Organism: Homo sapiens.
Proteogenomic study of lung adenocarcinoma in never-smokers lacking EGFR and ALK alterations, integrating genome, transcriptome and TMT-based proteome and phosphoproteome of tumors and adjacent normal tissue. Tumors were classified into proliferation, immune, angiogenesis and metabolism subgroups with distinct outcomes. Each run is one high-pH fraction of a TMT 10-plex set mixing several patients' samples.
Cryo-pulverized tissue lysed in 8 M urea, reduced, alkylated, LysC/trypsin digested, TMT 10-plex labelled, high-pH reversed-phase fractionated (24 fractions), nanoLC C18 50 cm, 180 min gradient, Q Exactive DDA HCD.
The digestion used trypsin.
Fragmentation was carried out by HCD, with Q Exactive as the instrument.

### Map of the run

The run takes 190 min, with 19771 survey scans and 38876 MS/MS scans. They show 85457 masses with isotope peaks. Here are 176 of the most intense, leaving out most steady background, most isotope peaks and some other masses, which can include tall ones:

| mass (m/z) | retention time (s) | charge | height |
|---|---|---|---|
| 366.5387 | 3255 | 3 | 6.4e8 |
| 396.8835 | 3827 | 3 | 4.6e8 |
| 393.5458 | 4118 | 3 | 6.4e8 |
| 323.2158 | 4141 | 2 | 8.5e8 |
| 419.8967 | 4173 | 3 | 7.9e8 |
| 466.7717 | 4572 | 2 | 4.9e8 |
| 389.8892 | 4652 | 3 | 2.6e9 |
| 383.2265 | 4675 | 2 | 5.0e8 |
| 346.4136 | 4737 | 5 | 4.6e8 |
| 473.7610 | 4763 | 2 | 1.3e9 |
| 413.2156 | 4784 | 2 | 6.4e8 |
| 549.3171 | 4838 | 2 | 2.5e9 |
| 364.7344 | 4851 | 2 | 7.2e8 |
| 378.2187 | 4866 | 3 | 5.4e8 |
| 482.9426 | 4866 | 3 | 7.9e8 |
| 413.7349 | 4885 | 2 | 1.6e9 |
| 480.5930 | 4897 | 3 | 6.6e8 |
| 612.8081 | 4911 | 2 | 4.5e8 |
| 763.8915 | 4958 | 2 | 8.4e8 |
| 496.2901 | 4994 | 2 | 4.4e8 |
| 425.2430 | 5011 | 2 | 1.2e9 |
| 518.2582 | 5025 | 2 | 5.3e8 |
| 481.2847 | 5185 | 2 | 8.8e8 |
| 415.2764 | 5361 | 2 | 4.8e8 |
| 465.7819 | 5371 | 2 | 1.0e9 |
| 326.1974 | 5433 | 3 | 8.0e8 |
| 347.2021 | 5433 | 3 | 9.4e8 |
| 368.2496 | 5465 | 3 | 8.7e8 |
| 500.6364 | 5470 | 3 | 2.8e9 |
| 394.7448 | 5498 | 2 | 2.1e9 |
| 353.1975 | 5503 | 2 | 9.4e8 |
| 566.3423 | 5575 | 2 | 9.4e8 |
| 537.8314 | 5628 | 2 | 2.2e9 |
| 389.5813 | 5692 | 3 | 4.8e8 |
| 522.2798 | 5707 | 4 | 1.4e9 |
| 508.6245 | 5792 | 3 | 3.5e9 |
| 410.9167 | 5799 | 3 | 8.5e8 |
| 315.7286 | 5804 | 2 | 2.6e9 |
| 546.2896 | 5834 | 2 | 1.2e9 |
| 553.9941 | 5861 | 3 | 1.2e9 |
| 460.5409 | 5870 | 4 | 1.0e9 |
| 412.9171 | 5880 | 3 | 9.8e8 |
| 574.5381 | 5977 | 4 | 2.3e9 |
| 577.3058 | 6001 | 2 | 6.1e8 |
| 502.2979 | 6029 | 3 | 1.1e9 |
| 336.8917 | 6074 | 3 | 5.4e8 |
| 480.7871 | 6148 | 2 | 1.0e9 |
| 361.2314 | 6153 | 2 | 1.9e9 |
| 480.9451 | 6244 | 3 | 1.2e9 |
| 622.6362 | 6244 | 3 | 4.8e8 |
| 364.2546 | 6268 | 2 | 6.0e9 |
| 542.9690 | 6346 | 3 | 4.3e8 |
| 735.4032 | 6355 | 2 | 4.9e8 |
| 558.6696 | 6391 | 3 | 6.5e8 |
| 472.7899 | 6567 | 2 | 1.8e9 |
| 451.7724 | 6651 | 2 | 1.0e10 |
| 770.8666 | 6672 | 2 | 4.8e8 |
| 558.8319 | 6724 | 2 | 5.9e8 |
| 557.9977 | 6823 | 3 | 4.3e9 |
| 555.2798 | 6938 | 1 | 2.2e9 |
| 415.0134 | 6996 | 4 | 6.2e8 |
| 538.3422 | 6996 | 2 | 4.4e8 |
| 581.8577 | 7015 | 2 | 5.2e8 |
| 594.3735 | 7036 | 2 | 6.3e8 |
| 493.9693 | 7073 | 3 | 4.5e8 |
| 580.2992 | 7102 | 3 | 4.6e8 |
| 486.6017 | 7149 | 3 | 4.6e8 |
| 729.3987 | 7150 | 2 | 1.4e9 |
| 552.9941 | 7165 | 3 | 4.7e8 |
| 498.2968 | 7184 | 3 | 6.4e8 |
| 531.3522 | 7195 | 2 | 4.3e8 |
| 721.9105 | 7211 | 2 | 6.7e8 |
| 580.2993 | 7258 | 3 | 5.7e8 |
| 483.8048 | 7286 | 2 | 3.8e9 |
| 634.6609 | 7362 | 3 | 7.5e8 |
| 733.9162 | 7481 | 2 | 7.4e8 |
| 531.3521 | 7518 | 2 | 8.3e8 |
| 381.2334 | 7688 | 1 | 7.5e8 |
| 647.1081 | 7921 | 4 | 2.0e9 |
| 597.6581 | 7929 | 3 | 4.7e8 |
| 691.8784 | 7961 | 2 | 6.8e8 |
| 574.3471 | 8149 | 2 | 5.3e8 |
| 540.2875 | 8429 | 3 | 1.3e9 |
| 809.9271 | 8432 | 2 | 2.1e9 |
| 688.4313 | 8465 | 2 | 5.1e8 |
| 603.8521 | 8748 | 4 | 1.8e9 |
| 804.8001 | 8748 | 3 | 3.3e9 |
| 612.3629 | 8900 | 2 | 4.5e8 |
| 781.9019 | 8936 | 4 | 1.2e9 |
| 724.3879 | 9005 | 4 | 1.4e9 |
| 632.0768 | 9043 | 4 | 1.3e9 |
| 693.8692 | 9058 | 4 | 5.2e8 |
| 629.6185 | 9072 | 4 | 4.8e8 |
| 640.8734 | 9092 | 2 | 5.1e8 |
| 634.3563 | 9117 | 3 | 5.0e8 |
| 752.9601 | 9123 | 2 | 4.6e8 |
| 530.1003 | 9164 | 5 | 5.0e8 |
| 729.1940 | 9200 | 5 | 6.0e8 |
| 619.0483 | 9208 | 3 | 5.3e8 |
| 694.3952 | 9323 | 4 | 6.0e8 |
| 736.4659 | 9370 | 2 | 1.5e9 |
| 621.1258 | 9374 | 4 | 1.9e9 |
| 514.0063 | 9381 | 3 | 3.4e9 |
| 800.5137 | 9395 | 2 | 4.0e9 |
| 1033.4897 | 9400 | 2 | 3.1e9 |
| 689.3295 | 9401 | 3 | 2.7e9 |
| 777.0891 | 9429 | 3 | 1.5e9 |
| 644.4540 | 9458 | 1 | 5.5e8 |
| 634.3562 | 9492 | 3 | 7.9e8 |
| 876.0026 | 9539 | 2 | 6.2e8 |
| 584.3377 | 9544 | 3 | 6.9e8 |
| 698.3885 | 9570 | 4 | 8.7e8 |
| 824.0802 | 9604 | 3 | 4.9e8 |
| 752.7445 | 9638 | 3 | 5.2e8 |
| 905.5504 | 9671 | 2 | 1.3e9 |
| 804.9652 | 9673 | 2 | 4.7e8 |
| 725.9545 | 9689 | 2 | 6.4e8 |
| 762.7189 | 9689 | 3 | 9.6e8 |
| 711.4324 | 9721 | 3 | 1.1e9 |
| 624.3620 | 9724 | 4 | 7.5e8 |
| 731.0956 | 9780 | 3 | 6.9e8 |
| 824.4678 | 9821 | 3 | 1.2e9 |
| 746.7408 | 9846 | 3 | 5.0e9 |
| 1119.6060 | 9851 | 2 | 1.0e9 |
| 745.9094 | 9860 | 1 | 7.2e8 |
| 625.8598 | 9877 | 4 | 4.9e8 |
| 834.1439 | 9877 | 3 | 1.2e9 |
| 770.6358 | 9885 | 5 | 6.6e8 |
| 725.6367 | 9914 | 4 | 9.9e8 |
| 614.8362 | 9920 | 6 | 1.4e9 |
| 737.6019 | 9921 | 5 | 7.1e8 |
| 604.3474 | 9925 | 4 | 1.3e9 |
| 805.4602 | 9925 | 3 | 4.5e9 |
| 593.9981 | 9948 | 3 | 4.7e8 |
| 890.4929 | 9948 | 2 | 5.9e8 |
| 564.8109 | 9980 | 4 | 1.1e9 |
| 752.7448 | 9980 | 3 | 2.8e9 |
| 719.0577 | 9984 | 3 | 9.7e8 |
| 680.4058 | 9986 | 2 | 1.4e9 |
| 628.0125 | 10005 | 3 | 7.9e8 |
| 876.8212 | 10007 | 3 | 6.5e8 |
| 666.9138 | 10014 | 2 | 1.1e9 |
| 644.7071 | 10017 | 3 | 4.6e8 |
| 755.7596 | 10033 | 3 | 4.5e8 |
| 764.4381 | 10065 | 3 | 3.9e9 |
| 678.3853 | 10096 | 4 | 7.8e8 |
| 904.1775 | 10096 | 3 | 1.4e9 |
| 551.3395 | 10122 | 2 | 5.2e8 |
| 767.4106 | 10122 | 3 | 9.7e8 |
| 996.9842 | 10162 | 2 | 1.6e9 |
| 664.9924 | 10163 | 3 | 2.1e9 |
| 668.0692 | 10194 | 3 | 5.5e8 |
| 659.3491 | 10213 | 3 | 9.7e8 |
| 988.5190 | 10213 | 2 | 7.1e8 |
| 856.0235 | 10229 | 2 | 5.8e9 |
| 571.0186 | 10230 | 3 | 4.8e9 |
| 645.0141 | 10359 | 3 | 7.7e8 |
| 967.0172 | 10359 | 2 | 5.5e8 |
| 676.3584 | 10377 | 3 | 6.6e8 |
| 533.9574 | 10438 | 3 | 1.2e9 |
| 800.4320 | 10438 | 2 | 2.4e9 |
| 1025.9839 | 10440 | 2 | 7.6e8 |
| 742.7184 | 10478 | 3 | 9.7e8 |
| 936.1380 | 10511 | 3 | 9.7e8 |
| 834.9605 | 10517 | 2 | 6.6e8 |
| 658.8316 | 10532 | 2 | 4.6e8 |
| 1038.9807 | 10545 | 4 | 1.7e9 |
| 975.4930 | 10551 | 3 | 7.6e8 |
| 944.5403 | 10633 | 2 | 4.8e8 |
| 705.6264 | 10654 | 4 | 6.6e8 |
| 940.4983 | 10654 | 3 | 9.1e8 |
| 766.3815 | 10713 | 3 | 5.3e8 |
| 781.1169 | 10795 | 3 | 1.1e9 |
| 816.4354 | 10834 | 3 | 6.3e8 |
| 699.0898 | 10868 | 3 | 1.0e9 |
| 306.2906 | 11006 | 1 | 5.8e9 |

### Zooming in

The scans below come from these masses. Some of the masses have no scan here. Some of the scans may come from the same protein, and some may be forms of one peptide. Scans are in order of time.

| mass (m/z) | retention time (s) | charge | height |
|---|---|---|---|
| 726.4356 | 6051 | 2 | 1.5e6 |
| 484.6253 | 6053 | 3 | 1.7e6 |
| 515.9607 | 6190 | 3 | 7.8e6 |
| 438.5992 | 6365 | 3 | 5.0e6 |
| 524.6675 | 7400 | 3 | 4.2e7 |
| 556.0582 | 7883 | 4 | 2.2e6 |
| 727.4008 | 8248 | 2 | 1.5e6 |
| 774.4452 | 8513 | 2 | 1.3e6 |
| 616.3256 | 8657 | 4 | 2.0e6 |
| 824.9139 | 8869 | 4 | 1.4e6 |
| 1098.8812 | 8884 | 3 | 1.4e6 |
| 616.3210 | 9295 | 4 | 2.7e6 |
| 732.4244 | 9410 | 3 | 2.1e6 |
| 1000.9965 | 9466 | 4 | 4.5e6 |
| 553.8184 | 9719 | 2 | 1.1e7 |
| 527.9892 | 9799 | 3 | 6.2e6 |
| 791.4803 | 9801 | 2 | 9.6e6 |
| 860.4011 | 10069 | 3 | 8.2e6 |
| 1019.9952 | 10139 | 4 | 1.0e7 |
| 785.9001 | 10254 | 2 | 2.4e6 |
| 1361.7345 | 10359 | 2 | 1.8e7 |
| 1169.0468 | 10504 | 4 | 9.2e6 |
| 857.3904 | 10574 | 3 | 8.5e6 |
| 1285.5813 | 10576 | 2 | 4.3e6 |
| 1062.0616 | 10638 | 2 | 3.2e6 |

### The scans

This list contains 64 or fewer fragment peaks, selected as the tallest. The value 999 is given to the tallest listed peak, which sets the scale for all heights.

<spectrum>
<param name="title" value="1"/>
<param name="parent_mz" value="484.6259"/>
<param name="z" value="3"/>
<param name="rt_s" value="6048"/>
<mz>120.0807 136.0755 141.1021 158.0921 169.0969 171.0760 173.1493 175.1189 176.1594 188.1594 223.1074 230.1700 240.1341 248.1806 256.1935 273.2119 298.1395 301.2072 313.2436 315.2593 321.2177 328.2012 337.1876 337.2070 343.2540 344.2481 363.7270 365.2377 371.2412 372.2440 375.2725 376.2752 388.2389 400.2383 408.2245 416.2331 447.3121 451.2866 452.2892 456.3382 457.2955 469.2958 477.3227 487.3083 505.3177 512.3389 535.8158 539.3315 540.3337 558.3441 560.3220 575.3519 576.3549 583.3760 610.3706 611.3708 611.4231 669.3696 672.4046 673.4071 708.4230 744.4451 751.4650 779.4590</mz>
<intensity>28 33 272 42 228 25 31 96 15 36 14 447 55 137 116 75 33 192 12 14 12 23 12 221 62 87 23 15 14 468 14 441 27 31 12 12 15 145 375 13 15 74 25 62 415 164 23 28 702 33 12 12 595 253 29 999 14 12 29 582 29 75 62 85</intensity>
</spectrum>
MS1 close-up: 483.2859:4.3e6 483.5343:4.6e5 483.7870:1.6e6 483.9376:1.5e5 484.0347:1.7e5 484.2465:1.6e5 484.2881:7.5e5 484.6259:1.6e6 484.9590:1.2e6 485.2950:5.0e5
Leading candidate: [TMT6plex]-AAPAAPAPAEK[TMT6plex]
Estimated confidence: high, 99%
What each peak is: internal AP-CO (141.1021); internal AP (169.0969); whole tag (230.1700); internal APA (240.1341); a1 (273.2119); internal PAE (298.1395); b1 (301.2072); y4-H2O++ (328.2012); internal PAAP (337.1876); y4++ (337.2070); a2 (344.2481); b2 (372.2440); y1 (376.2752); internal PAAPA (408.2245); b3-H2O (451.2866); b3 (469.2958); y2-H2O (487.3083); y2 (505.3177); a4 (512.3389); b4 (540.3337); y3-H2O (558.3441); y3 (576.3549); a5 (583.3760); b5 (611.3708); y4 (673.4071); b6 (708.4230); y5 (744.4451); a7 (751.4650); b7 (779.4590)

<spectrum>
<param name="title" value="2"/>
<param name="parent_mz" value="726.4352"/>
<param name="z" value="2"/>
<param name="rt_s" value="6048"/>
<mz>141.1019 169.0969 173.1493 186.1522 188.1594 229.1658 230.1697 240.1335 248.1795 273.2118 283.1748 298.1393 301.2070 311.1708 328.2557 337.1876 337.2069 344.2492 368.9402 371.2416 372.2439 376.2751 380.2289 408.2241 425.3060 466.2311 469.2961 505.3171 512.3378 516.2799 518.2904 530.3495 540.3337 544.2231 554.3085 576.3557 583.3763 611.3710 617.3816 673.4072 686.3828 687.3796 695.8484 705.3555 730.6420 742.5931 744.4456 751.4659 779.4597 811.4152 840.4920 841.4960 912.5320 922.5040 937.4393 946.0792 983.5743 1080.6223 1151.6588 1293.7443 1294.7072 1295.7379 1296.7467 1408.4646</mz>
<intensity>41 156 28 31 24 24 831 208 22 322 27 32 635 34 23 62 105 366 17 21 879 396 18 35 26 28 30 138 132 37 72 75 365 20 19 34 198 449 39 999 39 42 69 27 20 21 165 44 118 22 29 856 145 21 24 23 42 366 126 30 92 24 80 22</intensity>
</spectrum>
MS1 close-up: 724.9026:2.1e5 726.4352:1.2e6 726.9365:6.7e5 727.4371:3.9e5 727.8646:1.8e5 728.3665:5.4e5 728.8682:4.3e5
The same neutral mass as scan 1, at another charge and at about the same time. Shared peaks include that scan's b4, b5, b7, y1, y2, y3, y4 and y5.
Leading candidate: [TMT6plex]-AAPAAPAPAEK[TMT6plex]
Estimated confidence: high, 99%
What each peak is: internal AP-CO (141.1019); internal AP (169.0969); whole tag (230.1697); internal APA (240.1335); a1 (273.2118); internal PAE (298.1393); b1 (301.2070); internal APAA (311.1708); internal PAAP (337.1876); a2 (344.2492); b2 (372.2439); y1 (376.2751); internal PAAPA (408.2241); internal PAPAE (466.2311); b3 (469.2961); y2 (505.3171); a4 (512.3378); b4 (540.3337); y3 (576.3557); a5 (583.3763); b5 (611.3710); y4 (673.4072); y5 (744.4456); a7 (751.4659); b7 (779.4597); y6 (841.4960); y7 (912.5320); y8 (983.5743); y9 (1080.6223); y10 (1151.6588)

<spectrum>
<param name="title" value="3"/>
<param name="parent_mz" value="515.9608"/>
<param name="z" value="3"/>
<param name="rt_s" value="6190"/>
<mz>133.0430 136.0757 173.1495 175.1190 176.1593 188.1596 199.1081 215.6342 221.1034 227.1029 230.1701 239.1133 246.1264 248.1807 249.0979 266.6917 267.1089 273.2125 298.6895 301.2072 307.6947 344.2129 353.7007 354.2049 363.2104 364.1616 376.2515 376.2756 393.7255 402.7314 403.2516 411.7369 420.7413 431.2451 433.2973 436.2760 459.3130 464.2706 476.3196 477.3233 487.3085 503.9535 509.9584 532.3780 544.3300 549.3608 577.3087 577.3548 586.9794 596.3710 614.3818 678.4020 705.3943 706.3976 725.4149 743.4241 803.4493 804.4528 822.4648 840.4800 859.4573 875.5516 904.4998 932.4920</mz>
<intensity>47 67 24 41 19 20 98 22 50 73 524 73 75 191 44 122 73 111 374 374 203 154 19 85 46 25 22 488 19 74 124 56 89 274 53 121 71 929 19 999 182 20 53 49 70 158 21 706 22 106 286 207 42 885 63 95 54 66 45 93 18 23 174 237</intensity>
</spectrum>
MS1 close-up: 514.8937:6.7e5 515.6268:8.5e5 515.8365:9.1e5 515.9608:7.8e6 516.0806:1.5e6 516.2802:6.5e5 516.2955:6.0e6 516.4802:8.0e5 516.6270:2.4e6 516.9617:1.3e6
Leading candidate: [TMT6plex]-AYLEPEHTK[TMT6plex]
Estimated confidence: high, 99%
What each peak is: Imm-Y (136.0757); internal EP-CO (199.1081); internal HT-H2O (221.1034); internal EP (227.1029); whole tag (230.1701); internal HT (239.1133); internal EH-H2O (249.0979); internal EH (267.1089); a1 (273.2125); y3-H2O++ (298.6895); b1 (301.2072); y3++ (307.6947); y4-H2O++ (363.2104); internal PEH (364.1616); y1 (376.2756); y5-H2O++ (411.7369); y5++ (420.7413); a2 (436.2760); y2-H2O (459.3130); b2 (464.2706); y2 (477.3233); p-H2O+++ (509.9584); a3 (549.3608); b3 (577.3548); y3-H2O (596.3710); y3 (614.3818); a4 (678.4020); b4 (706.3976); y4-H2O (725.4149); y4 (743.4241); b5 (803.4493); y5-H2O (822.4648); y5 (840.4800); a6 (904.4998); b6 (932.4920)

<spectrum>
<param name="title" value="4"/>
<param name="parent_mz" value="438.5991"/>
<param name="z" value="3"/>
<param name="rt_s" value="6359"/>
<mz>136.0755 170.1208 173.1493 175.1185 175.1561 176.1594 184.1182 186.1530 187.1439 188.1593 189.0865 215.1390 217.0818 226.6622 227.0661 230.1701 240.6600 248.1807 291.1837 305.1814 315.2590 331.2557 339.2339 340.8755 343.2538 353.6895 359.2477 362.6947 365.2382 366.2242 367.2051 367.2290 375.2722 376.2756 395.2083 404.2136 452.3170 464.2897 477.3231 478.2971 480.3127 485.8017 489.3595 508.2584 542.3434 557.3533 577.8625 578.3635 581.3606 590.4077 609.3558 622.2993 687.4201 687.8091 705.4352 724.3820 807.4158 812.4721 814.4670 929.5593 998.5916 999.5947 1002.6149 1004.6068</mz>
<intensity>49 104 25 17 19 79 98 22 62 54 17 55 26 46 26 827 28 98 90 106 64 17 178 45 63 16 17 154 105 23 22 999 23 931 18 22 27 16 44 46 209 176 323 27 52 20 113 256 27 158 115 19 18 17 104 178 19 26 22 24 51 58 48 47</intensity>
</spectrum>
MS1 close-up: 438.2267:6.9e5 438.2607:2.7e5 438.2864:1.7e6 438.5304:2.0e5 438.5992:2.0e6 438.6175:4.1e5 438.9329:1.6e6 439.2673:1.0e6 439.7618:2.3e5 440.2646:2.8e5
Leading candidate: [TMT6plex]-HLEDTLK[TMT6plex]
Estimated confidence: high, 99%
What each peak is: b1++ (184.1182); internal TL-CO (187.1439); internal DT-CO (189.0865); internal TL (215.1390); internal DT (217.0818); whole tag (230.1701); b2++ (240.6600); b3++ (305.1814); a1 (339.2339); b4-H2O++ (353.6895); y1-NH3 (359.2477); b4++ (362.6947); b1 (367.2290); y1 (376.2756); b5-H2O++ (404.2136); a2 (452.3170); b2 (480.3127); y2 (489.3595); a3 (581.3606); y3 (590.4077); b3 (609.3558); y4-H2O (687.4201); y4 (705.4352); b4 (724.3820); b5-H2O (807.4158)

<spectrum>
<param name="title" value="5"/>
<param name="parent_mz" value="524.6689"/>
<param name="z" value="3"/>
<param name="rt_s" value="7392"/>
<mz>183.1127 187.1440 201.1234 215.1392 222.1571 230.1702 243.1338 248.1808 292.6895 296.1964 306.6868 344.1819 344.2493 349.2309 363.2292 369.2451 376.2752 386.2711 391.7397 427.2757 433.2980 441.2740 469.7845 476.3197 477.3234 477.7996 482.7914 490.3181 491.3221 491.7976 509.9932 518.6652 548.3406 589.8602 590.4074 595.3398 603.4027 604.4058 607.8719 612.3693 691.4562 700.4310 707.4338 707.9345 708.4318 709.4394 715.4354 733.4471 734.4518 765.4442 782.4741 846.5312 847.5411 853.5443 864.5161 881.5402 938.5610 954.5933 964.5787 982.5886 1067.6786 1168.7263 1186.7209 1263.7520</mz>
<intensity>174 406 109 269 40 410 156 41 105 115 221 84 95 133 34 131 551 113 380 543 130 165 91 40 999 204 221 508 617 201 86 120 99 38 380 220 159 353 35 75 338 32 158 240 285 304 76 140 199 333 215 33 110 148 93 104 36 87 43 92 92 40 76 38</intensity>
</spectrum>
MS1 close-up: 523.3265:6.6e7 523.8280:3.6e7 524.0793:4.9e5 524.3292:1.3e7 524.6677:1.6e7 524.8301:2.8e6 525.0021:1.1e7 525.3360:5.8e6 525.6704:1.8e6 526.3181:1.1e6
Leading candidate: [TMT6plex]-RPELGVTLTK[TMT6plex]
Estimated confidence: high, 99%
What each peak is: internal VT-H2O (183.1127); internal TL-CO (187.1440); internal VT (201.1234); internal TL (215.1392); whole tag (230.1702); internal EL (243.1338); b3++ (306.6868); b4++ (363.2292); y1 (376.2752); b1 (386.2711); b5++ (391.7397); b6++ (441.2740); y2 (477.3234); b7-H2O++ (482.7914); b7++ (491.7976); p-H2O+++ (518.6652); b8++ (548.3406); b9-H2O++ (589.8602); y3 (590.4074); b3-NH3 (595.3398); b3 (612.3693); y4 (691.4562); b4-H2O (707.4338); b5-NH3 (765.4442); b5 (782.4741); y6 (847.5411); a6 (853.5443); b6-NH3 (864.5161); b6 (881.5402); a7 (954.5933); b7-H2O (964.5787); b7 (982.5886); y9 (1186.7209)

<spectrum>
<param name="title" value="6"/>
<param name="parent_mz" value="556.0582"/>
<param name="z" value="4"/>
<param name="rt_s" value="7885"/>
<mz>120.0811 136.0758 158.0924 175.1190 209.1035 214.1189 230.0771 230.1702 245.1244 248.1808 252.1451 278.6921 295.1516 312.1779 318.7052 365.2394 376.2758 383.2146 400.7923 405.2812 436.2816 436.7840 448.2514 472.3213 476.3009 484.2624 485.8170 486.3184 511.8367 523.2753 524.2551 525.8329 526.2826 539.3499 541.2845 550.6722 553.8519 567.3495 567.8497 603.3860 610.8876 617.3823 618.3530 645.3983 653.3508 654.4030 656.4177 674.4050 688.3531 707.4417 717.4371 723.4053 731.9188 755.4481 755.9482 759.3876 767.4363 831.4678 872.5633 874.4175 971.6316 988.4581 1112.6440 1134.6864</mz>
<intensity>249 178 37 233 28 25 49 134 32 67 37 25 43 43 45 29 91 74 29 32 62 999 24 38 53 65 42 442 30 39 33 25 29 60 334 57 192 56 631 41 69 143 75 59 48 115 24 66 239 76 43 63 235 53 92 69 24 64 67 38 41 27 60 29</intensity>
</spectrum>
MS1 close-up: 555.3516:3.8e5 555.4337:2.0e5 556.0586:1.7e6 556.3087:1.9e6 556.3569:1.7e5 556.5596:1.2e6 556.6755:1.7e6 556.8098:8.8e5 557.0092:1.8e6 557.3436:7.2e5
Leading candidate: [TMT6plex]-K[TMT6plex]LGDVYVNDAFGTAHR
Estimated confidence: high, 99%
What each peak is: Imm-F (120.0811); Imm-Y (136.0758); y1-NH3 (158.0924); y1 (175.1190); internal AH (209.1035); internal VN (214.1189); internal ND (230.0771); whole tag (230.1702); y2-NH3 (295.1516); y2 (312.1779); y3 (383.2146); b4++ (436.7840); y4 (484.2624); b5++ (486.3184); y5-H2O (523.2753); y5-NH3 (524.2551); y5 (541.2845); b6++ (567.8497); b7++ (617.3823); b8++ (674.4050); y6 (688.3531); b9-NH3++ (723.4053); b9++ (731.9188); y7 (759.3876); b10++ (767.4363); b4 (872.5633); y8 (874.4175); b5 (971.6316); y9 (988.4581); b6 (1134.6864)

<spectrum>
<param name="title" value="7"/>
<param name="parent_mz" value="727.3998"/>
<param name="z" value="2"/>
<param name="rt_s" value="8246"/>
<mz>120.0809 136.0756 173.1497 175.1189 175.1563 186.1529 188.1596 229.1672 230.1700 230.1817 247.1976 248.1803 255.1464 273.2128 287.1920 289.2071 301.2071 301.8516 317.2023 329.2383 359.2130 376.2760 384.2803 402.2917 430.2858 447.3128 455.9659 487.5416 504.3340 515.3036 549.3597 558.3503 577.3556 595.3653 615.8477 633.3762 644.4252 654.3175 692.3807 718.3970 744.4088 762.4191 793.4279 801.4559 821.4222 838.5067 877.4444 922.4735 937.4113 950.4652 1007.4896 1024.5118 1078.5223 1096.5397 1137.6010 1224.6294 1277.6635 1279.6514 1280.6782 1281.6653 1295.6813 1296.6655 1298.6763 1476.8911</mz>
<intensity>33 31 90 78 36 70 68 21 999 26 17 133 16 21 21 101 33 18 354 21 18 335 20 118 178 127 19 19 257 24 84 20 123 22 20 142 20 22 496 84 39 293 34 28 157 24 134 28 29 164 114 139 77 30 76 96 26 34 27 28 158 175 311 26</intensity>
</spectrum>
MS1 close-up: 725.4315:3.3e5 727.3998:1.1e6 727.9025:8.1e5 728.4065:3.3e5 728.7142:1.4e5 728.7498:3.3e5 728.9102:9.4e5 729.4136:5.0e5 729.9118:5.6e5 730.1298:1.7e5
Leading candidate: [TMT6plex]-SLFDEEGAK[TMT6plex]
Estimated confidence: high, 99%
What each peak is: Imm-F (120.0809); whole tag (230.1700); a1 (289.2071); b1 (317.2023); y1 (376.2760); a2 (402.2917); b2 (430.2858); y2 (447.3128); y3 (504.3340); a3 (549.3597); b3 (577.3556); y4 (633.3762); b4 (692.3807); p-H2O++ (718.3970); y5-H2O (744.4088); y5 (762.4191); a5 (793.4279); b5 (821.4222); y6 (877.4444); a6 (922.4735); b6 (950.4652); b7 (1007.4896); y7 (1024.5118); b8 (1078.5223); y8 (1137.6010)

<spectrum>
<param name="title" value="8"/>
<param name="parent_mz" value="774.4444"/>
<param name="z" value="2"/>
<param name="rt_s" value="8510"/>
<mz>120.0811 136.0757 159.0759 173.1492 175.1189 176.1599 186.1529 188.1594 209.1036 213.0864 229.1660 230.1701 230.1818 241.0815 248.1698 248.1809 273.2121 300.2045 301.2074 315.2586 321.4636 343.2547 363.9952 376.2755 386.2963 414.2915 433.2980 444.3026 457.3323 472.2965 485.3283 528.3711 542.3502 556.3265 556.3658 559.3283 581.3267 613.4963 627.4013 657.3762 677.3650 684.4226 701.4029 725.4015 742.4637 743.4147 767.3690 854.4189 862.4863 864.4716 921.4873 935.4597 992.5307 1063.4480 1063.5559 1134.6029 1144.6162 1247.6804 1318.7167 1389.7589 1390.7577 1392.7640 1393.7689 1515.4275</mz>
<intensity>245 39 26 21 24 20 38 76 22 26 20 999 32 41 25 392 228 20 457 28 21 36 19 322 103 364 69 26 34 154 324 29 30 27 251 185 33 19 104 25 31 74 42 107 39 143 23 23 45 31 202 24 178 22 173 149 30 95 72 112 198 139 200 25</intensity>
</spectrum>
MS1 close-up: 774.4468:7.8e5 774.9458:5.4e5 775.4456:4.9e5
Leading candidate: [TMT6plex]-ALAAAGYD[Dehydrated]VEK[TMT6plex]
Estimated confidence: low, 55%
Not ruled out: [TMT6plex]-ALAAAGYDVE[Dehydrated]K[TMT6plex] (very low, 30%)
Localization is not certain.
What each peak is, taking the likeliest candidate: Imm-Y (136.0757); whole tag (230.1701); a1 (273.2121); b1 (301.2074); y1 (376.2755); a2 (386.2963); b2 (414.2915); a3 (457.3323); b3 (485.3283); a4 (528.3711); b4 (556.3658); b5 (627.4013); b6 (684.4226); y4 (701.4029); y5 (864.4716); y6 (921.4873); y7 (992.5307); y8 (1063.5559); y9 (1134.6029); y10 (1247.6804)

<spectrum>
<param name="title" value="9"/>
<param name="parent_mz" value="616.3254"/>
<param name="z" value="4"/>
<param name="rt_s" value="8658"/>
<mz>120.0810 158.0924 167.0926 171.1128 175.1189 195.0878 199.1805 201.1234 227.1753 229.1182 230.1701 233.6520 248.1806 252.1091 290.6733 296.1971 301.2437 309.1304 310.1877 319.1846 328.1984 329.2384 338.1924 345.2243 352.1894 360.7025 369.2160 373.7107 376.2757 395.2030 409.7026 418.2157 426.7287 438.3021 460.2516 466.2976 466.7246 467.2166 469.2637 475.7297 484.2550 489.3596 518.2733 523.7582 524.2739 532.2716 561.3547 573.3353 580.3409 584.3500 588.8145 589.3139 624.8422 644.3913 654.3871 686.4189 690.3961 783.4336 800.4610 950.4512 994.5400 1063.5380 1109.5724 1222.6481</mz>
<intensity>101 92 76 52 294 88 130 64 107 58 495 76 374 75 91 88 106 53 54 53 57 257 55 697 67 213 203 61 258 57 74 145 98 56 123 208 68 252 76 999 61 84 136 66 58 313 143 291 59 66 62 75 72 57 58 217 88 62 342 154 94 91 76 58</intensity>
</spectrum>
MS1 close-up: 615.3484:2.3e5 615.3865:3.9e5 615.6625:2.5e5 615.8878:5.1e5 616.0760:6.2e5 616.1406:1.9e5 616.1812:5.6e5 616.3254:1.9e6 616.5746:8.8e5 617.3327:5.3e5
Leading candidate: [TMT6plex]-VHNGM[Oxidation]DDLILDGHNILDGLR
Estimated confidence: fairly high, 90%
What each peak is: y1-NH3 (158.0924); y1 (175.1189); whole tag (230.1701); b2++ (233.6520); b3++ (290.6733); a1 (301.2437); internal HNG (309.1304); b4++ (319.1846); y3-NH3 (328.1984); b1 (329.2384); y3 (345.2243); a2 (438.3021); y4 (460.2516); b2 (466.2976); y8++ (469.2637); y5 (573.3353); b3 (580.3409); y6 (686.4189); y7-NH3 (783.4336); y7 (800.4610); b7-CH4SO (950.4512); y9 (994.5400); b8-CH4SO (1063.5380); y10 (1109.5724); y11 (1222.6481)

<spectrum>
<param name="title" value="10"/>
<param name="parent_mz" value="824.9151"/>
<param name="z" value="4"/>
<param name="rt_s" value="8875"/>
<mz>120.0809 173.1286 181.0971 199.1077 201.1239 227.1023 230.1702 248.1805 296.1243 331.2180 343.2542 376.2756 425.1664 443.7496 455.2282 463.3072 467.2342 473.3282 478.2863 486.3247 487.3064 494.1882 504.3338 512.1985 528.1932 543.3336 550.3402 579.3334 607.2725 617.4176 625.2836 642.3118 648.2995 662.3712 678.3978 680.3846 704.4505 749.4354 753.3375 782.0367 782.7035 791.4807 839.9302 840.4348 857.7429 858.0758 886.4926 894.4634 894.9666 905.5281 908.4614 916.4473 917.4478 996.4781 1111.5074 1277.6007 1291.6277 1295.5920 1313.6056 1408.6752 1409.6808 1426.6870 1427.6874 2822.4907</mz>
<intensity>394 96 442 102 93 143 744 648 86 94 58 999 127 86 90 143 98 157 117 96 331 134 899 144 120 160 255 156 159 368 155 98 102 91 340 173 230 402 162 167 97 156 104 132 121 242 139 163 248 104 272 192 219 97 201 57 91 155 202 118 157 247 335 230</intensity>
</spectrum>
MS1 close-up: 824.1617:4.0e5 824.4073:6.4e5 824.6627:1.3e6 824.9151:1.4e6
Leading candidate: [TMT6plex]-TFTTNDSDTTIPM[Oxidation]DESLQFNSSLQK[TMT6plex] selected as M+2
Estimated confidence: medium, 75%
Not ruled out: [TMT6plex]-TFTTNDSDTTIP[Oxidation]MDESLQFNSSLQK[TMT6plex] selected as M+2 (very low, 10%)
Localization is not certain.
What each peak is, taking the likeliest candidate: Imm-F (120.0809); whole tag (230.1702); b1 (331.2180); y1 (376.2756); b2 (478.2863); y2-H2O (486.3247); y2-NH3 (487.3064); y2 (504.3338); b3 (579.3334); y3 (617.4176); b4-H2O (662.3712); b4 (680.3846); y4 (704.4505); y5 (791.4807); y6 (905.5281); b7 (996.4781); b8 (1111.5074); b10-H2O (1295.5920); b10 (1313.6056); b11-H2O (1408.6752); b11-H2O 13C (1409.6808); b11 (1426.6870); b11 13C (1427.6874)

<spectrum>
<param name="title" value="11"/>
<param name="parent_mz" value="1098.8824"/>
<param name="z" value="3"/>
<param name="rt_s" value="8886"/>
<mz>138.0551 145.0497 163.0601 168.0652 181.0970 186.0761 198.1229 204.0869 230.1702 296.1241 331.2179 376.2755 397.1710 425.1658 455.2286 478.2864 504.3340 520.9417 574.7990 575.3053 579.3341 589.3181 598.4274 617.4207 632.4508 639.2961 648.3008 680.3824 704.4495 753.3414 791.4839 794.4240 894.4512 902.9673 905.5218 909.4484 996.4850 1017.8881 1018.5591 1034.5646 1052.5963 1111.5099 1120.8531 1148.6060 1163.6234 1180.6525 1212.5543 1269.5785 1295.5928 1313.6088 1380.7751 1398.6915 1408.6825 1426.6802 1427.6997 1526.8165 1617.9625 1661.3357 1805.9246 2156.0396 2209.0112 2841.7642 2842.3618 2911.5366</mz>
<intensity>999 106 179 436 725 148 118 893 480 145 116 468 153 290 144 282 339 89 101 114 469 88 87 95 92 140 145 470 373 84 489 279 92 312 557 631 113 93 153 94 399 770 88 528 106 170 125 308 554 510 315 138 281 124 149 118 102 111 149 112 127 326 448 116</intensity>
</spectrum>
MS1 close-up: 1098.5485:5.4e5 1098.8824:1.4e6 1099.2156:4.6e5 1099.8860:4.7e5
Leading candidate: [TMT6plex]-TFTTNDSDTTIPM[Oxidation]DESLQFNSSLQK[TMT6plex]
Estimated confidence: fairly high, 90%
What each peak is: whole tag (230.1702); b1 (331.2179); y1 (376.2755); b2 (478.2864); y2 (504.3340); b3 (579.3341); y3 (617.4207); b4 (680.3824); y4 (704.4495); y5 (791.4839); b5 (794.4240); y6 (905.5218); b6 (909.4484); b7 (996.4850); y7 (1052.5963); b8 (1111.5099); y8-NH3 (1163.6234); y8 (1180.6525); b9 (1212.5543); b10-H2O (1295.5928); b10 (1313.6088); y10 (1380.7751); a11 (1398.6915); b11-H2O (1408.6825); b11 (1426.6802)

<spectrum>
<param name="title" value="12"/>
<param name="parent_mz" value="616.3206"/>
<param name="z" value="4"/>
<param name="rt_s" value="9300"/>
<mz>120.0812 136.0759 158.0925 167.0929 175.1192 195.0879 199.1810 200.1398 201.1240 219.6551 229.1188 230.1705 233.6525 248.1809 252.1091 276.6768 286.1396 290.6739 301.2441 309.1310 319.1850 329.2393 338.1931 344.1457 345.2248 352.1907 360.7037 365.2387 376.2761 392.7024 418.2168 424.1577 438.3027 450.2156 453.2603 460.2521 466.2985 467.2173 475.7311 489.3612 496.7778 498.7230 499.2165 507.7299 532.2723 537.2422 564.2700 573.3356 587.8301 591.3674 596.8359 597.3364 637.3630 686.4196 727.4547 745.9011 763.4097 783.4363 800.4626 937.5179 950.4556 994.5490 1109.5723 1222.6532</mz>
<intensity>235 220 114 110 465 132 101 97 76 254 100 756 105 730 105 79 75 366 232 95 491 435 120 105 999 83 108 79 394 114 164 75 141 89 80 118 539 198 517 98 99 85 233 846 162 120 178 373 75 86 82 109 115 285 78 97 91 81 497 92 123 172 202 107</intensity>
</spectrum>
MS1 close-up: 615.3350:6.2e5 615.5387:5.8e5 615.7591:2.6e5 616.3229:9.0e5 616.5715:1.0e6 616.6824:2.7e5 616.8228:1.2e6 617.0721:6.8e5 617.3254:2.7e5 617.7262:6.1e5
Same precursor as scan 9, but 11 min later. The peaks in common include that scan's y3, y4, y5, y6, y7, y9, y10 and y11.
Leading candidate: [TMT6plex]-VHNGM[Oxidation]DDLILDGHNILDGLR
Estimated confidence: high, 99%
What each peak is: y1-NH3 (158.0925); internal GH-CO (167.0929); y1 (175.1192); internal GH (195.0879); internal DL-CO (201.1240); internal DL (229.1188); whole tag (230.1705); b2++ (233.6525); internal HN (252.1091); internal LDG (286.1396); b3++ (290.6739); a1 (301.2441); internal HNG (309.1310); b4++ (319.1850); b1 (329.2393); internal DDL (344.1457); y3 (345.2248); b5++ (392.7024); internal DGHN (424.1577); a2 (438.3027); b6++ (450.2156); y4 (460.2521); b2 (466.2985); b7-H2O++ (498.7230); b7-NH3++ (499.2165); b7++ (507.7299); b8++ (564.2700); y5 (573.3356); b4 (637.3630); y6 (686.4196); y7-NH3 (783.4363); y7 (800.4626); y8 (937.5179); b7-CH4SO (950.4556); y9 (994.5490); y10 (1109.5723); y11 (1222.6532)

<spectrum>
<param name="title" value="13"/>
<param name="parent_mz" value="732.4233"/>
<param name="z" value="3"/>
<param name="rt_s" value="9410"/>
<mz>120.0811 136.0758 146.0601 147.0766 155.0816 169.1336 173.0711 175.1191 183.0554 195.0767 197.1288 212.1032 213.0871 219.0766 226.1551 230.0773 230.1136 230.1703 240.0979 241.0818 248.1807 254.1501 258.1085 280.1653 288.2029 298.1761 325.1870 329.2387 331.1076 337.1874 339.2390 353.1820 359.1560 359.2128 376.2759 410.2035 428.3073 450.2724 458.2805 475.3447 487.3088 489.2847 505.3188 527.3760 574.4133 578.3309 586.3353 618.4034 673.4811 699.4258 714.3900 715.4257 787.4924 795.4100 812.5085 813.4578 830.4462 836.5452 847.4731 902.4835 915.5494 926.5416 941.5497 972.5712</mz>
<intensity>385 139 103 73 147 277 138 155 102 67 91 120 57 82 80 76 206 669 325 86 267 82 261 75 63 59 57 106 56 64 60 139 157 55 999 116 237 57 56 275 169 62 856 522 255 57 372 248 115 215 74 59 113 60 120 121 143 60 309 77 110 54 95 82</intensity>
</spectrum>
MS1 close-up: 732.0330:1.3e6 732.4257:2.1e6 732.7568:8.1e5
Leading candidate: none found

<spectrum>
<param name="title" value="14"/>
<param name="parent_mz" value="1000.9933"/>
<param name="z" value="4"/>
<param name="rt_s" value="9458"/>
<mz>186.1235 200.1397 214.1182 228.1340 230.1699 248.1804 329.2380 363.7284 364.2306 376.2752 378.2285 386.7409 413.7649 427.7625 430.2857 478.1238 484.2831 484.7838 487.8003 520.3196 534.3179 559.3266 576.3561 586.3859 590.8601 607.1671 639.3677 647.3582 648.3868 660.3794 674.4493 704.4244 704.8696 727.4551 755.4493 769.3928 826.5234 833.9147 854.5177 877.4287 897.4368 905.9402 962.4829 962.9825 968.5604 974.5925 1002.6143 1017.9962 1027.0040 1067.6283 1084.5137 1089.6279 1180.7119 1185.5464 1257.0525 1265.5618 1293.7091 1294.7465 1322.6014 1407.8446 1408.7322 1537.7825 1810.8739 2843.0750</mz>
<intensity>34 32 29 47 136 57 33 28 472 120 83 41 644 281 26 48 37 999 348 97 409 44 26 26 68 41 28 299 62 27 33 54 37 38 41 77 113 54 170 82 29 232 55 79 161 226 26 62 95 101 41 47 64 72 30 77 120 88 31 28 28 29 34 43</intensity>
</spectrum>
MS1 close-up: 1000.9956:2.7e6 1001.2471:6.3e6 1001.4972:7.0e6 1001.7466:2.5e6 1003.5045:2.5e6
Leading candidate: [TMT6plex]-VTEM[Oxidation]LVNVLNIC[Carbamidomethyl]SDDELGSEEDGFDGATAAARK[TMT6plex]
Estimated confidence: high, 99%
What each peak is: internal AAA (214.1182); whole tag (230.1699); b1 (329.2380); y1 (376.2752); b2 (430.2857); internal C[Carbamidomethyl]SDD (478.1238); y8++ (487.8003); b3 (559.3266); y3-NH3 (586.3859); y11++ (647.3582); y4 (674.4493); y12++ (704.8696); b5-CH4SO (755.4493); y13++ (769.3928); y14++ (833.9147); b6-CH4SO (854.5177); y15++ (877.4287); y16++ (905.9402); y17++ (962.4829); y17++ 13C (962.9825); b7-CH4SO (968.5604); y8 (974.5925); y18-H2O++ (1017.9962); y18++ (1027.0040); b8-CH4SO (1067.6283); y19++ (1084.5137); y9 (1089.6279); b9-CH4SO (1180.7119); y21++ (1185.5464); y22-NH3++ (1257.0525); y22++ (1265.5618); y11 (1293.7091); b10-CH4SO (1294.7465); b11-CH4SO (1407.8446); y12 (1408.7322); y13 (1537.7825); y16 (1810.8739)

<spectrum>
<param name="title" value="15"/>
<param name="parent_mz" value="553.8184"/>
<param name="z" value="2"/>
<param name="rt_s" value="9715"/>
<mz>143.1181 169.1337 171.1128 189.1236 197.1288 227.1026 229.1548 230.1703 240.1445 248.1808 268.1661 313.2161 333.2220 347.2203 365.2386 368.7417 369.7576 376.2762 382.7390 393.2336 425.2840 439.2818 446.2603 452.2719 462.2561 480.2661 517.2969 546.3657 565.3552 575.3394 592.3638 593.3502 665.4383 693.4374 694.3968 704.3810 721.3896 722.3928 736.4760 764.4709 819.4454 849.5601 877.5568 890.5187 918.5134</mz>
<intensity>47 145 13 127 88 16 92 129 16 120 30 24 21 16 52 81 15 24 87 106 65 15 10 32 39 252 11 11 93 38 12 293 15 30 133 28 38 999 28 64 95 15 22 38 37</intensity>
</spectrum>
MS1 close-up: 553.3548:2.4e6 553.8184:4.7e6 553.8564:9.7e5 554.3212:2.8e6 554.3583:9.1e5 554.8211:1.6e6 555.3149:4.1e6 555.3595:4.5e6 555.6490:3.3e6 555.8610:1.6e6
Leading candidate: [TMT6plex]-YSLEPVAV
Estimated confidence: high, 99%
What each peak is: internal PV-CO (169.1337); y2-H2O (171.1128); y2 (189.1236); internal PV (197.1288); internal EP (227.1026); whole tag (230.1703); internal PVA (268.1661); a1 (365.2386); b1 (393.2336); a2 (452.2719); b2-H2O (462.2561); b2 (480.2661); a3 (565.3552); b3-H2O (575.3394); b3 (593.3502); a4 (694.3968); b4-H2O (704.3810); b4 (722.3928); b5 (819.4454); a6 (890.5187); b6 (918.5134)

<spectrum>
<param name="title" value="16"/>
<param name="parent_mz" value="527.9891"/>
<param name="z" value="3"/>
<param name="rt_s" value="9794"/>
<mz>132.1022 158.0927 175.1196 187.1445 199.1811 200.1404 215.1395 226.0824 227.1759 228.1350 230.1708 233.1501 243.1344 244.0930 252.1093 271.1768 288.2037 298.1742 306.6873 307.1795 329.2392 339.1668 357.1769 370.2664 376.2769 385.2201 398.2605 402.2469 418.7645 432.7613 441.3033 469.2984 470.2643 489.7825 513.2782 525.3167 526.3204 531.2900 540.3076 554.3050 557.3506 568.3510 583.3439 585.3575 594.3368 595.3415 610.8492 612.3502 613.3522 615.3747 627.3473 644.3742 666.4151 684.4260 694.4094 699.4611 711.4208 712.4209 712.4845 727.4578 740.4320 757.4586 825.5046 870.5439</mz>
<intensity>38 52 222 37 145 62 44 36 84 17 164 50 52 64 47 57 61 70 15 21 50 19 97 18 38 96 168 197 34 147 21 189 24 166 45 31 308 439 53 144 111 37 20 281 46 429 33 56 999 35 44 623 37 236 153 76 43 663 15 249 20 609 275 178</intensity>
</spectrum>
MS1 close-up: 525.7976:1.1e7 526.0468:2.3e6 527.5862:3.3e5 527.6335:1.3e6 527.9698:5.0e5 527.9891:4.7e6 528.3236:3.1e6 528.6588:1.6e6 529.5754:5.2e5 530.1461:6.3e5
Leading candidate: [TMT6plex]-PAAGSVILLENLR
Estimated confidence: high, 99%
What each peak is: y1-NH3 (158.0927); y1 (175.1196); internal IL-CO (199.1811); internal NL-CO (200.1404); internal LE-CO (215.1395); internal EN-H2O (226.0824); internal IL (227.1759); internal NL (228.1350); whole tag (230.1708); internal LE (243.1344); internal EN (244.0930); y2-NH3 (271.1768); y2 (288.2037); internal LEN-H2O (339.1668); internal LEN (357.1769); a2 (370.2664); y3-NH3 (385.2201); b2 (398.2605); y3 (402.2469); a3 (441.3033); b3 (469.2984); internal LLEN (470.2643); y4-H2O (513.2782); b4 (526.3204); y4 (531.2900); a5 (585.3575); b5-H2O (595.3415); b5 (613.3522); y5-NH3 (627.3473); y5 (644.3742); a6 (684.4260); b6-H2O (694.4094); b6 (712.4209); y6-NH3 (740.4320); y6 (757.4586); b7 (825.5046); y7 (870.5439)

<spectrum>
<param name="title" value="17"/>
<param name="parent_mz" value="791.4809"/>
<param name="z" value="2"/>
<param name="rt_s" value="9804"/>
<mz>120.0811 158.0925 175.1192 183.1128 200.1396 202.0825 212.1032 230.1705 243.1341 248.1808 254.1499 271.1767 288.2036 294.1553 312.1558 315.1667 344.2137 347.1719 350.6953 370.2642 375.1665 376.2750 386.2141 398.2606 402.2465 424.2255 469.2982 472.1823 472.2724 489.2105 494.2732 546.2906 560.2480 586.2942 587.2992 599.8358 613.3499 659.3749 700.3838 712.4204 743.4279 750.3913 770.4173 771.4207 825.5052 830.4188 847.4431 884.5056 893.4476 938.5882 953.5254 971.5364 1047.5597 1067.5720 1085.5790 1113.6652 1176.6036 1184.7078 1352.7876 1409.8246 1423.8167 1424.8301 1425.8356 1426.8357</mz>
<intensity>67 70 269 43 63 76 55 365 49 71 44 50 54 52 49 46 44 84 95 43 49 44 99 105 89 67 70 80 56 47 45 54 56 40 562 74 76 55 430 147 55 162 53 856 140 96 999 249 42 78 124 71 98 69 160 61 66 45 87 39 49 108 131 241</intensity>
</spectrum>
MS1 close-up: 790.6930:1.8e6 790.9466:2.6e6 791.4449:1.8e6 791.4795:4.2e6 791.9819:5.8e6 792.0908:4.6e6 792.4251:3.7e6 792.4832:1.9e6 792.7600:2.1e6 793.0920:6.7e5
Same neutral mass as scan 16, at another charge and at about the same time. Recurring here: scan 16's b2, b3, b5, b6, b7, y1, y2 and y3.
Leading candidate: [TMT6plex]-PAAGSVILLENLR
Estimated confidence: high, 99%
What each peak is: y1-NH3 (158.0925); y1 (175.1192); whole tag (230.1705); y2-NH3 (271.1767); y2 (288.2036); a2 (370.2642); b2 (398.2606); y3 (402.2465); b3 (469.2982); b5 (613.3499); b6 (712.4204); b7 (825.5052); b8 (938.5882); y10 (1113.6652); y11 (1184.7078)

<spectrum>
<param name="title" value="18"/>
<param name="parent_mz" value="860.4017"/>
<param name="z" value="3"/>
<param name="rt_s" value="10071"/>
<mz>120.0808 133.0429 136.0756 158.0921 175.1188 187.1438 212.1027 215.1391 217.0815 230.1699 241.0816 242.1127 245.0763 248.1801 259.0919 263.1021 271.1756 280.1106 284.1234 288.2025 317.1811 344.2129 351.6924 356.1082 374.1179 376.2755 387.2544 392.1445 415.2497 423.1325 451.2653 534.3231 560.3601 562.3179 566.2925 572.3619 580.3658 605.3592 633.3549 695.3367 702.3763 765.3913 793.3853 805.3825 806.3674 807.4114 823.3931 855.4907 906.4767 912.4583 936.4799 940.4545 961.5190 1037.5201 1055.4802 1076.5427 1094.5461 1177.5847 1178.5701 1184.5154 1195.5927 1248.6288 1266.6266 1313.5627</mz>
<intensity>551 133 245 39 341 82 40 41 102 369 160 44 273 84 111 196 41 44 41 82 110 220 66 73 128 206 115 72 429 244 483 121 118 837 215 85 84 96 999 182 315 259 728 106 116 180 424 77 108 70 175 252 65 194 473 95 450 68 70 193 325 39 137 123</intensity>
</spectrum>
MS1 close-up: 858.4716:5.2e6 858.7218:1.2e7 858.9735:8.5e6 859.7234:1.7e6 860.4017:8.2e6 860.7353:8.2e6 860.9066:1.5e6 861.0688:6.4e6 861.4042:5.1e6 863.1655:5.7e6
Leading candidate: [TMT6plex]-NAFAC[Carbamidomethyl]FDEEATGTIQEDYLR
Estimated confidence: high, 99%
What each peak is: Imm-F (120.0808); Imm-C(cam) (133.0429); Imm-Y (136.0756); y1-NH3 (158.0921); y1 (175.1188); internal TI-CO (187.1438); internal TI (215.1391); internal DE-CO (217.0815); whole tag (230.1699); internal EE-H2O (241.0816); internal DE (245.0763); internal EE (259.0919); internal FD (263.1021); y2-NH3 (271.1756); y2 (288.2025); b1 (344.2129); internal DEE-H2O (356.1082); internal DEE (374.1179); a2 (387.2544); internal FDE (392.1445); b2 (415.2497); internal C[Carbamidomethyl]FD (423.1325); y3 (451.2653); a3 (534.3231); b3 (562.3179); y4 (566.2925); a4 (605.3592); b4 (633.3549); y5 (695.3367); a5 (765.3913); b5 (793.3853); y6-H2O (805.3825); y6-NH3 (806.3674); y6 (823.3931); a6 (912.4583); y7 (936.4799); b6 (940.4545); y8 (1037.5201); b7 (1055.4802); y9-H2O (1076.5427); y9 (1094.5461); y10-H2O (1177.5847); y10-NH3 (1178.5701); b8 (1184.5154); y10 (1195.5927); y11-H2O (1248.6288); y11 (1266.6266); b9 (1313.5627)

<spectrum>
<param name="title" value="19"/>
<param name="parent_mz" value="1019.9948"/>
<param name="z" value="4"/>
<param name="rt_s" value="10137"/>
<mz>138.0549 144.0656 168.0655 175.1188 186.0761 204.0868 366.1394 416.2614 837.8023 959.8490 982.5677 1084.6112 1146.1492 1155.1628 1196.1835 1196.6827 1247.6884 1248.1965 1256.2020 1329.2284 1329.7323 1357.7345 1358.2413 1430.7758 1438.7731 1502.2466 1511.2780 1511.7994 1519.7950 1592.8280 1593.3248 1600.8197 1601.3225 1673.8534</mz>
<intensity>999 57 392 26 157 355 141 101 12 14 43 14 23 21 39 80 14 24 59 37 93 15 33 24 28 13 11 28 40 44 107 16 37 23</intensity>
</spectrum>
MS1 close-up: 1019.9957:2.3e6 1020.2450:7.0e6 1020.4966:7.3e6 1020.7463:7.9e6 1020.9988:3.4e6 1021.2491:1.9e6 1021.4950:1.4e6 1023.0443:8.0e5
Leading candidate: none found

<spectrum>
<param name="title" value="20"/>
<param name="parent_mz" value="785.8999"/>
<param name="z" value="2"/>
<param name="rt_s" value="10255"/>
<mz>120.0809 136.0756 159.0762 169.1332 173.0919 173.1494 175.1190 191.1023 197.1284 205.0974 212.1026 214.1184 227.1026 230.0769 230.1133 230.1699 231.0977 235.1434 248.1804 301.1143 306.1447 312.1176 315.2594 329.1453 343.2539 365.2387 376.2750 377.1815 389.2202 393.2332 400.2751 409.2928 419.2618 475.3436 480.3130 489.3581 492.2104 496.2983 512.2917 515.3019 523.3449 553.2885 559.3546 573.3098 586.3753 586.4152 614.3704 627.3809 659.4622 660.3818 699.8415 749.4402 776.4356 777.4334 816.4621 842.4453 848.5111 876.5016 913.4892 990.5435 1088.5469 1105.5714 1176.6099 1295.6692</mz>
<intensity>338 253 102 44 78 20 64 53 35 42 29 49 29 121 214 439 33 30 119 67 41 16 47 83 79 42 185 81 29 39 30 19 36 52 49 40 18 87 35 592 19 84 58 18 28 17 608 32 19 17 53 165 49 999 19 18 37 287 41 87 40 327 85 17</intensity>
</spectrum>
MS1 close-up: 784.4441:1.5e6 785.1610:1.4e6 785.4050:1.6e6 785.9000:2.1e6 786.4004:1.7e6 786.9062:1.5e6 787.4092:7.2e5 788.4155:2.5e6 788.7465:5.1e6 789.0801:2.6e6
Leading candidate: [TMT6plex]-LGDVYVNDAFGTA
Estimated confidence: high, 99%
What each peak is: Imm-F (120.0809); Imm-Y (136.0756); internal GT (159.0762); y2-H2O (173.0919); y2 (191.1023); internal FG (205.0974); internal VN (214.1184); internal ND (230.0769); y3-H2O (230.1133); whole tag (230.1699); internal NDA (301.1143); internal FGT (306.1447); a1 (315.2594); internal VND (329.1453); b1 (343.2539); y4-H2O (377.1815); b2 (400.2751); internal YVND (492.2104); b3 (515.3019); a4 (586.3753); b4 (614.3704); a5 (749.4402); b5 (777.4334); a6 (848.5111); b6 (876.5016); b7 (990.5435); b8-NH3 (1088.5469); b8 (1105.5714); b9 (1176.6099)

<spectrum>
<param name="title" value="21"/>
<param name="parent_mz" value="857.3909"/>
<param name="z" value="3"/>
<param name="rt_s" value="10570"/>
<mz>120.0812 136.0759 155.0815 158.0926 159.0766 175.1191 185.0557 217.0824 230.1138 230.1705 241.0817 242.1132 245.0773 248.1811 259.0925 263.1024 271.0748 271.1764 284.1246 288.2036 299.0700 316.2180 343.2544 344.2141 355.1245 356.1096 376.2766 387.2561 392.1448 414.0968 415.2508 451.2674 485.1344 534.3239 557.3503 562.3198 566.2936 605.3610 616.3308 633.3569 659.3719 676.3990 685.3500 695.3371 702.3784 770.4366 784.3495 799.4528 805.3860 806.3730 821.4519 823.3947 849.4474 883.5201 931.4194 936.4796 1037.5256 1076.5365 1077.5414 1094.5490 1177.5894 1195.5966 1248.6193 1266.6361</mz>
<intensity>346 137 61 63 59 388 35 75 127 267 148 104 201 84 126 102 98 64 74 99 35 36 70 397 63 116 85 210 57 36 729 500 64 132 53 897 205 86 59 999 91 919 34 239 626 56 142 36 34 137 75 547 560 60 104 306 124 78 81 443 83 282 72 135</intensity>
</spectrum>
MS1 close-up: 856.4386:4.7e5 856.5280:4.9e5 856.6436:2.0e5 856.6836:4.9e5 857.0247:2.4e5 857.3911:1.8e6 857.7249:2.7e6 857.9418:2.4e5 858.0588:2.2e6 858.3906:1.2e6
Relative to scan 18, the neutral mass is about 9.03 Da lighter. The peaks in common include scan 18's y4, y5, y6, y7, y8, y9, y10 and y11. Shifted by that mass: scan 18's b5 to 784.3495, b6 to 931.4194.
Leading candidate: [TMT6plex]-NAFAC[Trioxidation]FDEEATGTIQEDYLR
Estimated confidence: fairly high, 90%
What each peak is: Imm-F (120.0812); Imm-Y (136.0759); y1-NH3 (158.0926); internal TG (159.0766); y1 (175.1191); internal DE-CO (217.0824); internal ATG (230.1138); whole tag (230.1705); internal EE-H2O (241.0817); internal DE (245.0773); internal EE (259.0925); internal FD (263.1024); internal C[Trioxidation]F-CO (271.0748); y2-NH3 (271.1764); y2 (288.2036); internal C[Trioxidation]F (299.0700); a1 (316.2180); b1 (344.2141); a2 (387.2561); internal FDE (392.1448); internal C[Trioxidation]FD (414.0968); b2 (415.2508); y3 (451.2674); internal AC[Trioxidation]FD (485.1344); a3 (534.3239); b3 (562.3198); y4 (566.2936); a4 (605.3610); b4-NH3 (616.3308); b4 (633.3569); y5 (695.3371); b5 (784.3495); y6-H2O (805.3860); y6-NH3 (806.3730); y6 (823.3947); b6 (931.4194); y7 (936.4796); y8 (1037.5256); y9-H2O (1076.5365); y9-H2O 13C (1077.5414); y9 (1094.5490); y10-H2O (1177.5894); y10 (1195.5966); y11-H2O (1248.6193); y11 (1266.6361)

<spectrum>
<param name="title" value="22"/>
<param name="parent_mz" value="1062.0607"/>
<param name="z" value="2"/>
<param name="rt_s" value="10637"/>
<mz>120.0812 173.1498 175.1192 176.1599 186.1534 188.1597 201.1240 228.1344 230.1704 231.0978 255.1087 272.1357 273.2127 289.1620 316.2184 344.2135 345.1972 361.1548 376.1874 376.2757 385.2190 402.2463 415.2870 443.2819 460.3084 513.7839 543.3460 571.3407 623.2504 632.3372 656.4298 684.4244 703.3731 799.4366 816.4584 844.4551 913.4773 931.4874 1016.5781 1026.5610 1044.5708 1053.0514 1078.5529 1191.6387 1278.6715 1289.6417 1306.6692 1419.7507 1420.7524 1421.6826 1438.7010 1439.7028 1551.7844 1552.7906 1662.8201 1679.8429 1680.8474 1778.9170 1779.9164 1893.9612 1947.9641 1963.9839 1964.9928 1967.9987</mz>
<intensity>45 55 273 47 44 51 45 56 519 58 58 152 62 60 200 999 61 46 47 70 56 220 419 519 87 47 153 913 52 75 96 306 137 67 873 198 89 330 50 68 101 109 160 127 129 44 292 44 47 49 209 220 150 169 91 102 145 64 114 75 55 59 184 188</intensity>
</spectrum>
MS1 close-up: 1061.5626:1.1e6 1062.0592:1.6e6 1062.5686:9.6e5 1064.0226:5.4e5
Leading candidate: [TMT6plex]-NVQIC[Carbamidomethyl]SIFDIATELNR selected as M+1
Estimated confidence: high, 99%
What each peak is: Imm-F (120.0812); y1 (175.1192); internal SI (201.1240); internal VQ (228.1344); whole tag (230.1704); internal TE (231.0978); y2-NH3 (272.1357); y2 (289.1620); a1 (316.2184); b1 (344.2135); internal IC[Carbamidomethyl]S (361.1548); internal IFD (376.1874); y3-NH3 (385.2190); y3 (402.2463); a2 (415.2870); b2 (443.2819); a3 (543.3460); b3 (571.3407); y5 (632.3372); a4 (656.4298); b4 (684.4244); y6 (703.3731); y7-NH3 (799.4366); y7 (816.4584); b5 (844.4551); b6-H2O (913.4773); b6 (931.4874); a7 (1016.5781); b7-H2O (1026.5610); b7 (1044.5708); p-NH3++ (1053.0514); y9 (1078.5529); b8 (1191.6387); y11 (1278.6715); b9-NH3 (1289.6417); b9 (1306.6692); b10 (1419.7507); b10 13C (1420.7524); y12-NH3 (1421.6826); y12 (1438.7010); y12 13C (1439.7028); y13 (1551.7844); y13 13C (1552.7906); y14-NH3 (1662.8201); y14 (1679.8429); y14 13C (1680.8474); y15 (1778.9170); y15 13C (1779.9164)

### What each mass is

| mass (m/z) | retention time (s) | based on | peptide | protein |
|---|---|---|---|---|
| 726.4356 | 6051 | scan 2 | [TMT6plex]-AAPAAPAPAEK[TMT6plex] | H1-4 |
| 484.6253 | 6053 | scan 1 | [TMT6plex]-AAPAAPAPAEK[TMT6plex] | H1-4 |
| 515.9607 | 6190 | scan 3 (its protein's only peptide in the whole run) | [TMT6plex]-AYLEPEHTK[TMT6plex] | MOB2 (rests on one peptide) |
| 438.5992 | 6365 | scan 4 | [TMT6plex]-HLEDTLK[TMT6plex] | LAMA4 (or a close relative) |
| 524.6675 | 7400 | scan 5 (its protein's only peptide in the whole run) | [TMT6plex]-RPELGVTLTK[TMT6plex] | GYG1 (rests on one peptide) |
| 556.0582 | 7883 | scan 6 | [TMT6plex]-K[TMT6plex]LGDVYVNDAFGTAHR | PGK1 (or a close relative) |
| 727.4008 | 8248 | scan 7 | [TMT6plex]-SLFDEEGAK[TMT6plex] | PGK1 (or a close relative) |
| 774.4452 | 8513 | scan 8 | [TMT6plex]-ALAAAGYD[Dehydrated]VEK[TMT6plex] (site uncertain) | H1-4 (or a close relative) |
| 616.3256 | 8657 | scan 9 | [TMT6plex]-VHNGM[Oxidation]DDLILDGHNILDGLR | GOSR2 |
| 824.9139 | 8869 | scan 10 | [TMT6plex]-TFTTNDSDTTIPM[Oxidation]DESLQFNSSLQK[TMT6plex] selected as M+2 (site uncertain) | GOSR2 |
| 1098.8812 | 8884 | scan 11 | [TMT6plex]-TFTTNDSDTTIPM[Oxidation]DESLQFNSSLQK[TMT6plex] | GOSR2 |
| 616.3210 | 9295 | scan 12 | [TMT6plex]-VHNGM[Oxidation]DDLILDGHNILDGLR | GOSR2 |
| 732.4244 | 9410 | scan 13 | unknown | - |
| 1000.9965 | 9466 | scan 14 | [TMT6plex]-VTEM[Oxidation]LVNVLNIC[Carbamidomethyl]SDDELGSEEDGFDGATAAARK[TMT6plex] | PPP3CA |
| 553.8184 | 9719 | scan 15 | [TMT6plex]-YSLEPVAV | PGK1 |
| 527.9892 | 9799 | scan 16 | [TMT6plex]-PAAGSVILLENLR | PGK1 |
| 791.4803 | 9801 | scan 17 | [TMT6plex]-PAAGSVILLENLR | PGK1 |
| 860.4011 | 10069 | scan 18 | [TMT6plex]-NAFAC[Carbamidomethyl]FDEEATGTIQEDYLR | MYL12A (or a close relative) |
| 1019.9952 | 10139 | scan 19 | unknown | - |
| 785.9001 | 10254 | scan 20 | [TMT6plex]-LGDVYVNDAFGTA | PGK1 (or a close relative) |
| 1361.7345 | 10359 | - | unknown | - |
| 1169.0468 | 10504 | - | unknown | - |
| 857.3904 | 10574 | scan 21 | [TMT6plex]-NAFAC[Trioxidation]FDEEATGTIQEDYLR | MYL12A (or a close relative) |
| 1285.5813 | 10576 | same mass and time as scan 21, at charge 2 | [TMT6plex]-NAFAC[Trioxidation]FDEEATGTIQEDYLR | MYL12A (or a close relative) |
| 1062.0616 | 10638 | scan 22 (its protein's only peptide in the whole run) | [TMT6plex]-NVQIC[Carbamidomethyl]SIFDIATELNR selected as M+1 | DBT (rests on one peptide) |

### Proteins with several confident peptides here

- Scans 1, 2 and 8: 2 peptides of Histone H1.4 (H1-4, P10412). These scans cover residues 7-17 and 65-75 of its 219 residues. 1 of the peptides could also come from a close relative.
- Scans 6, 7, 15, 16, 17 and 20: 5 peptides of Phosphoglycerate kinase 1 (PGK1, P00558). These scans cover residues 76-83, 111-123, 156-171 and 256-264 of its 417 residues. 3 of the peptides could also come from a close relative.
- Scans 9, 10, 11 and 12: 2 peptides of Golgi SNAP receptor complex member 2 (GOSR2, O14653). These scans cover residues 108-152 of its 212 residues.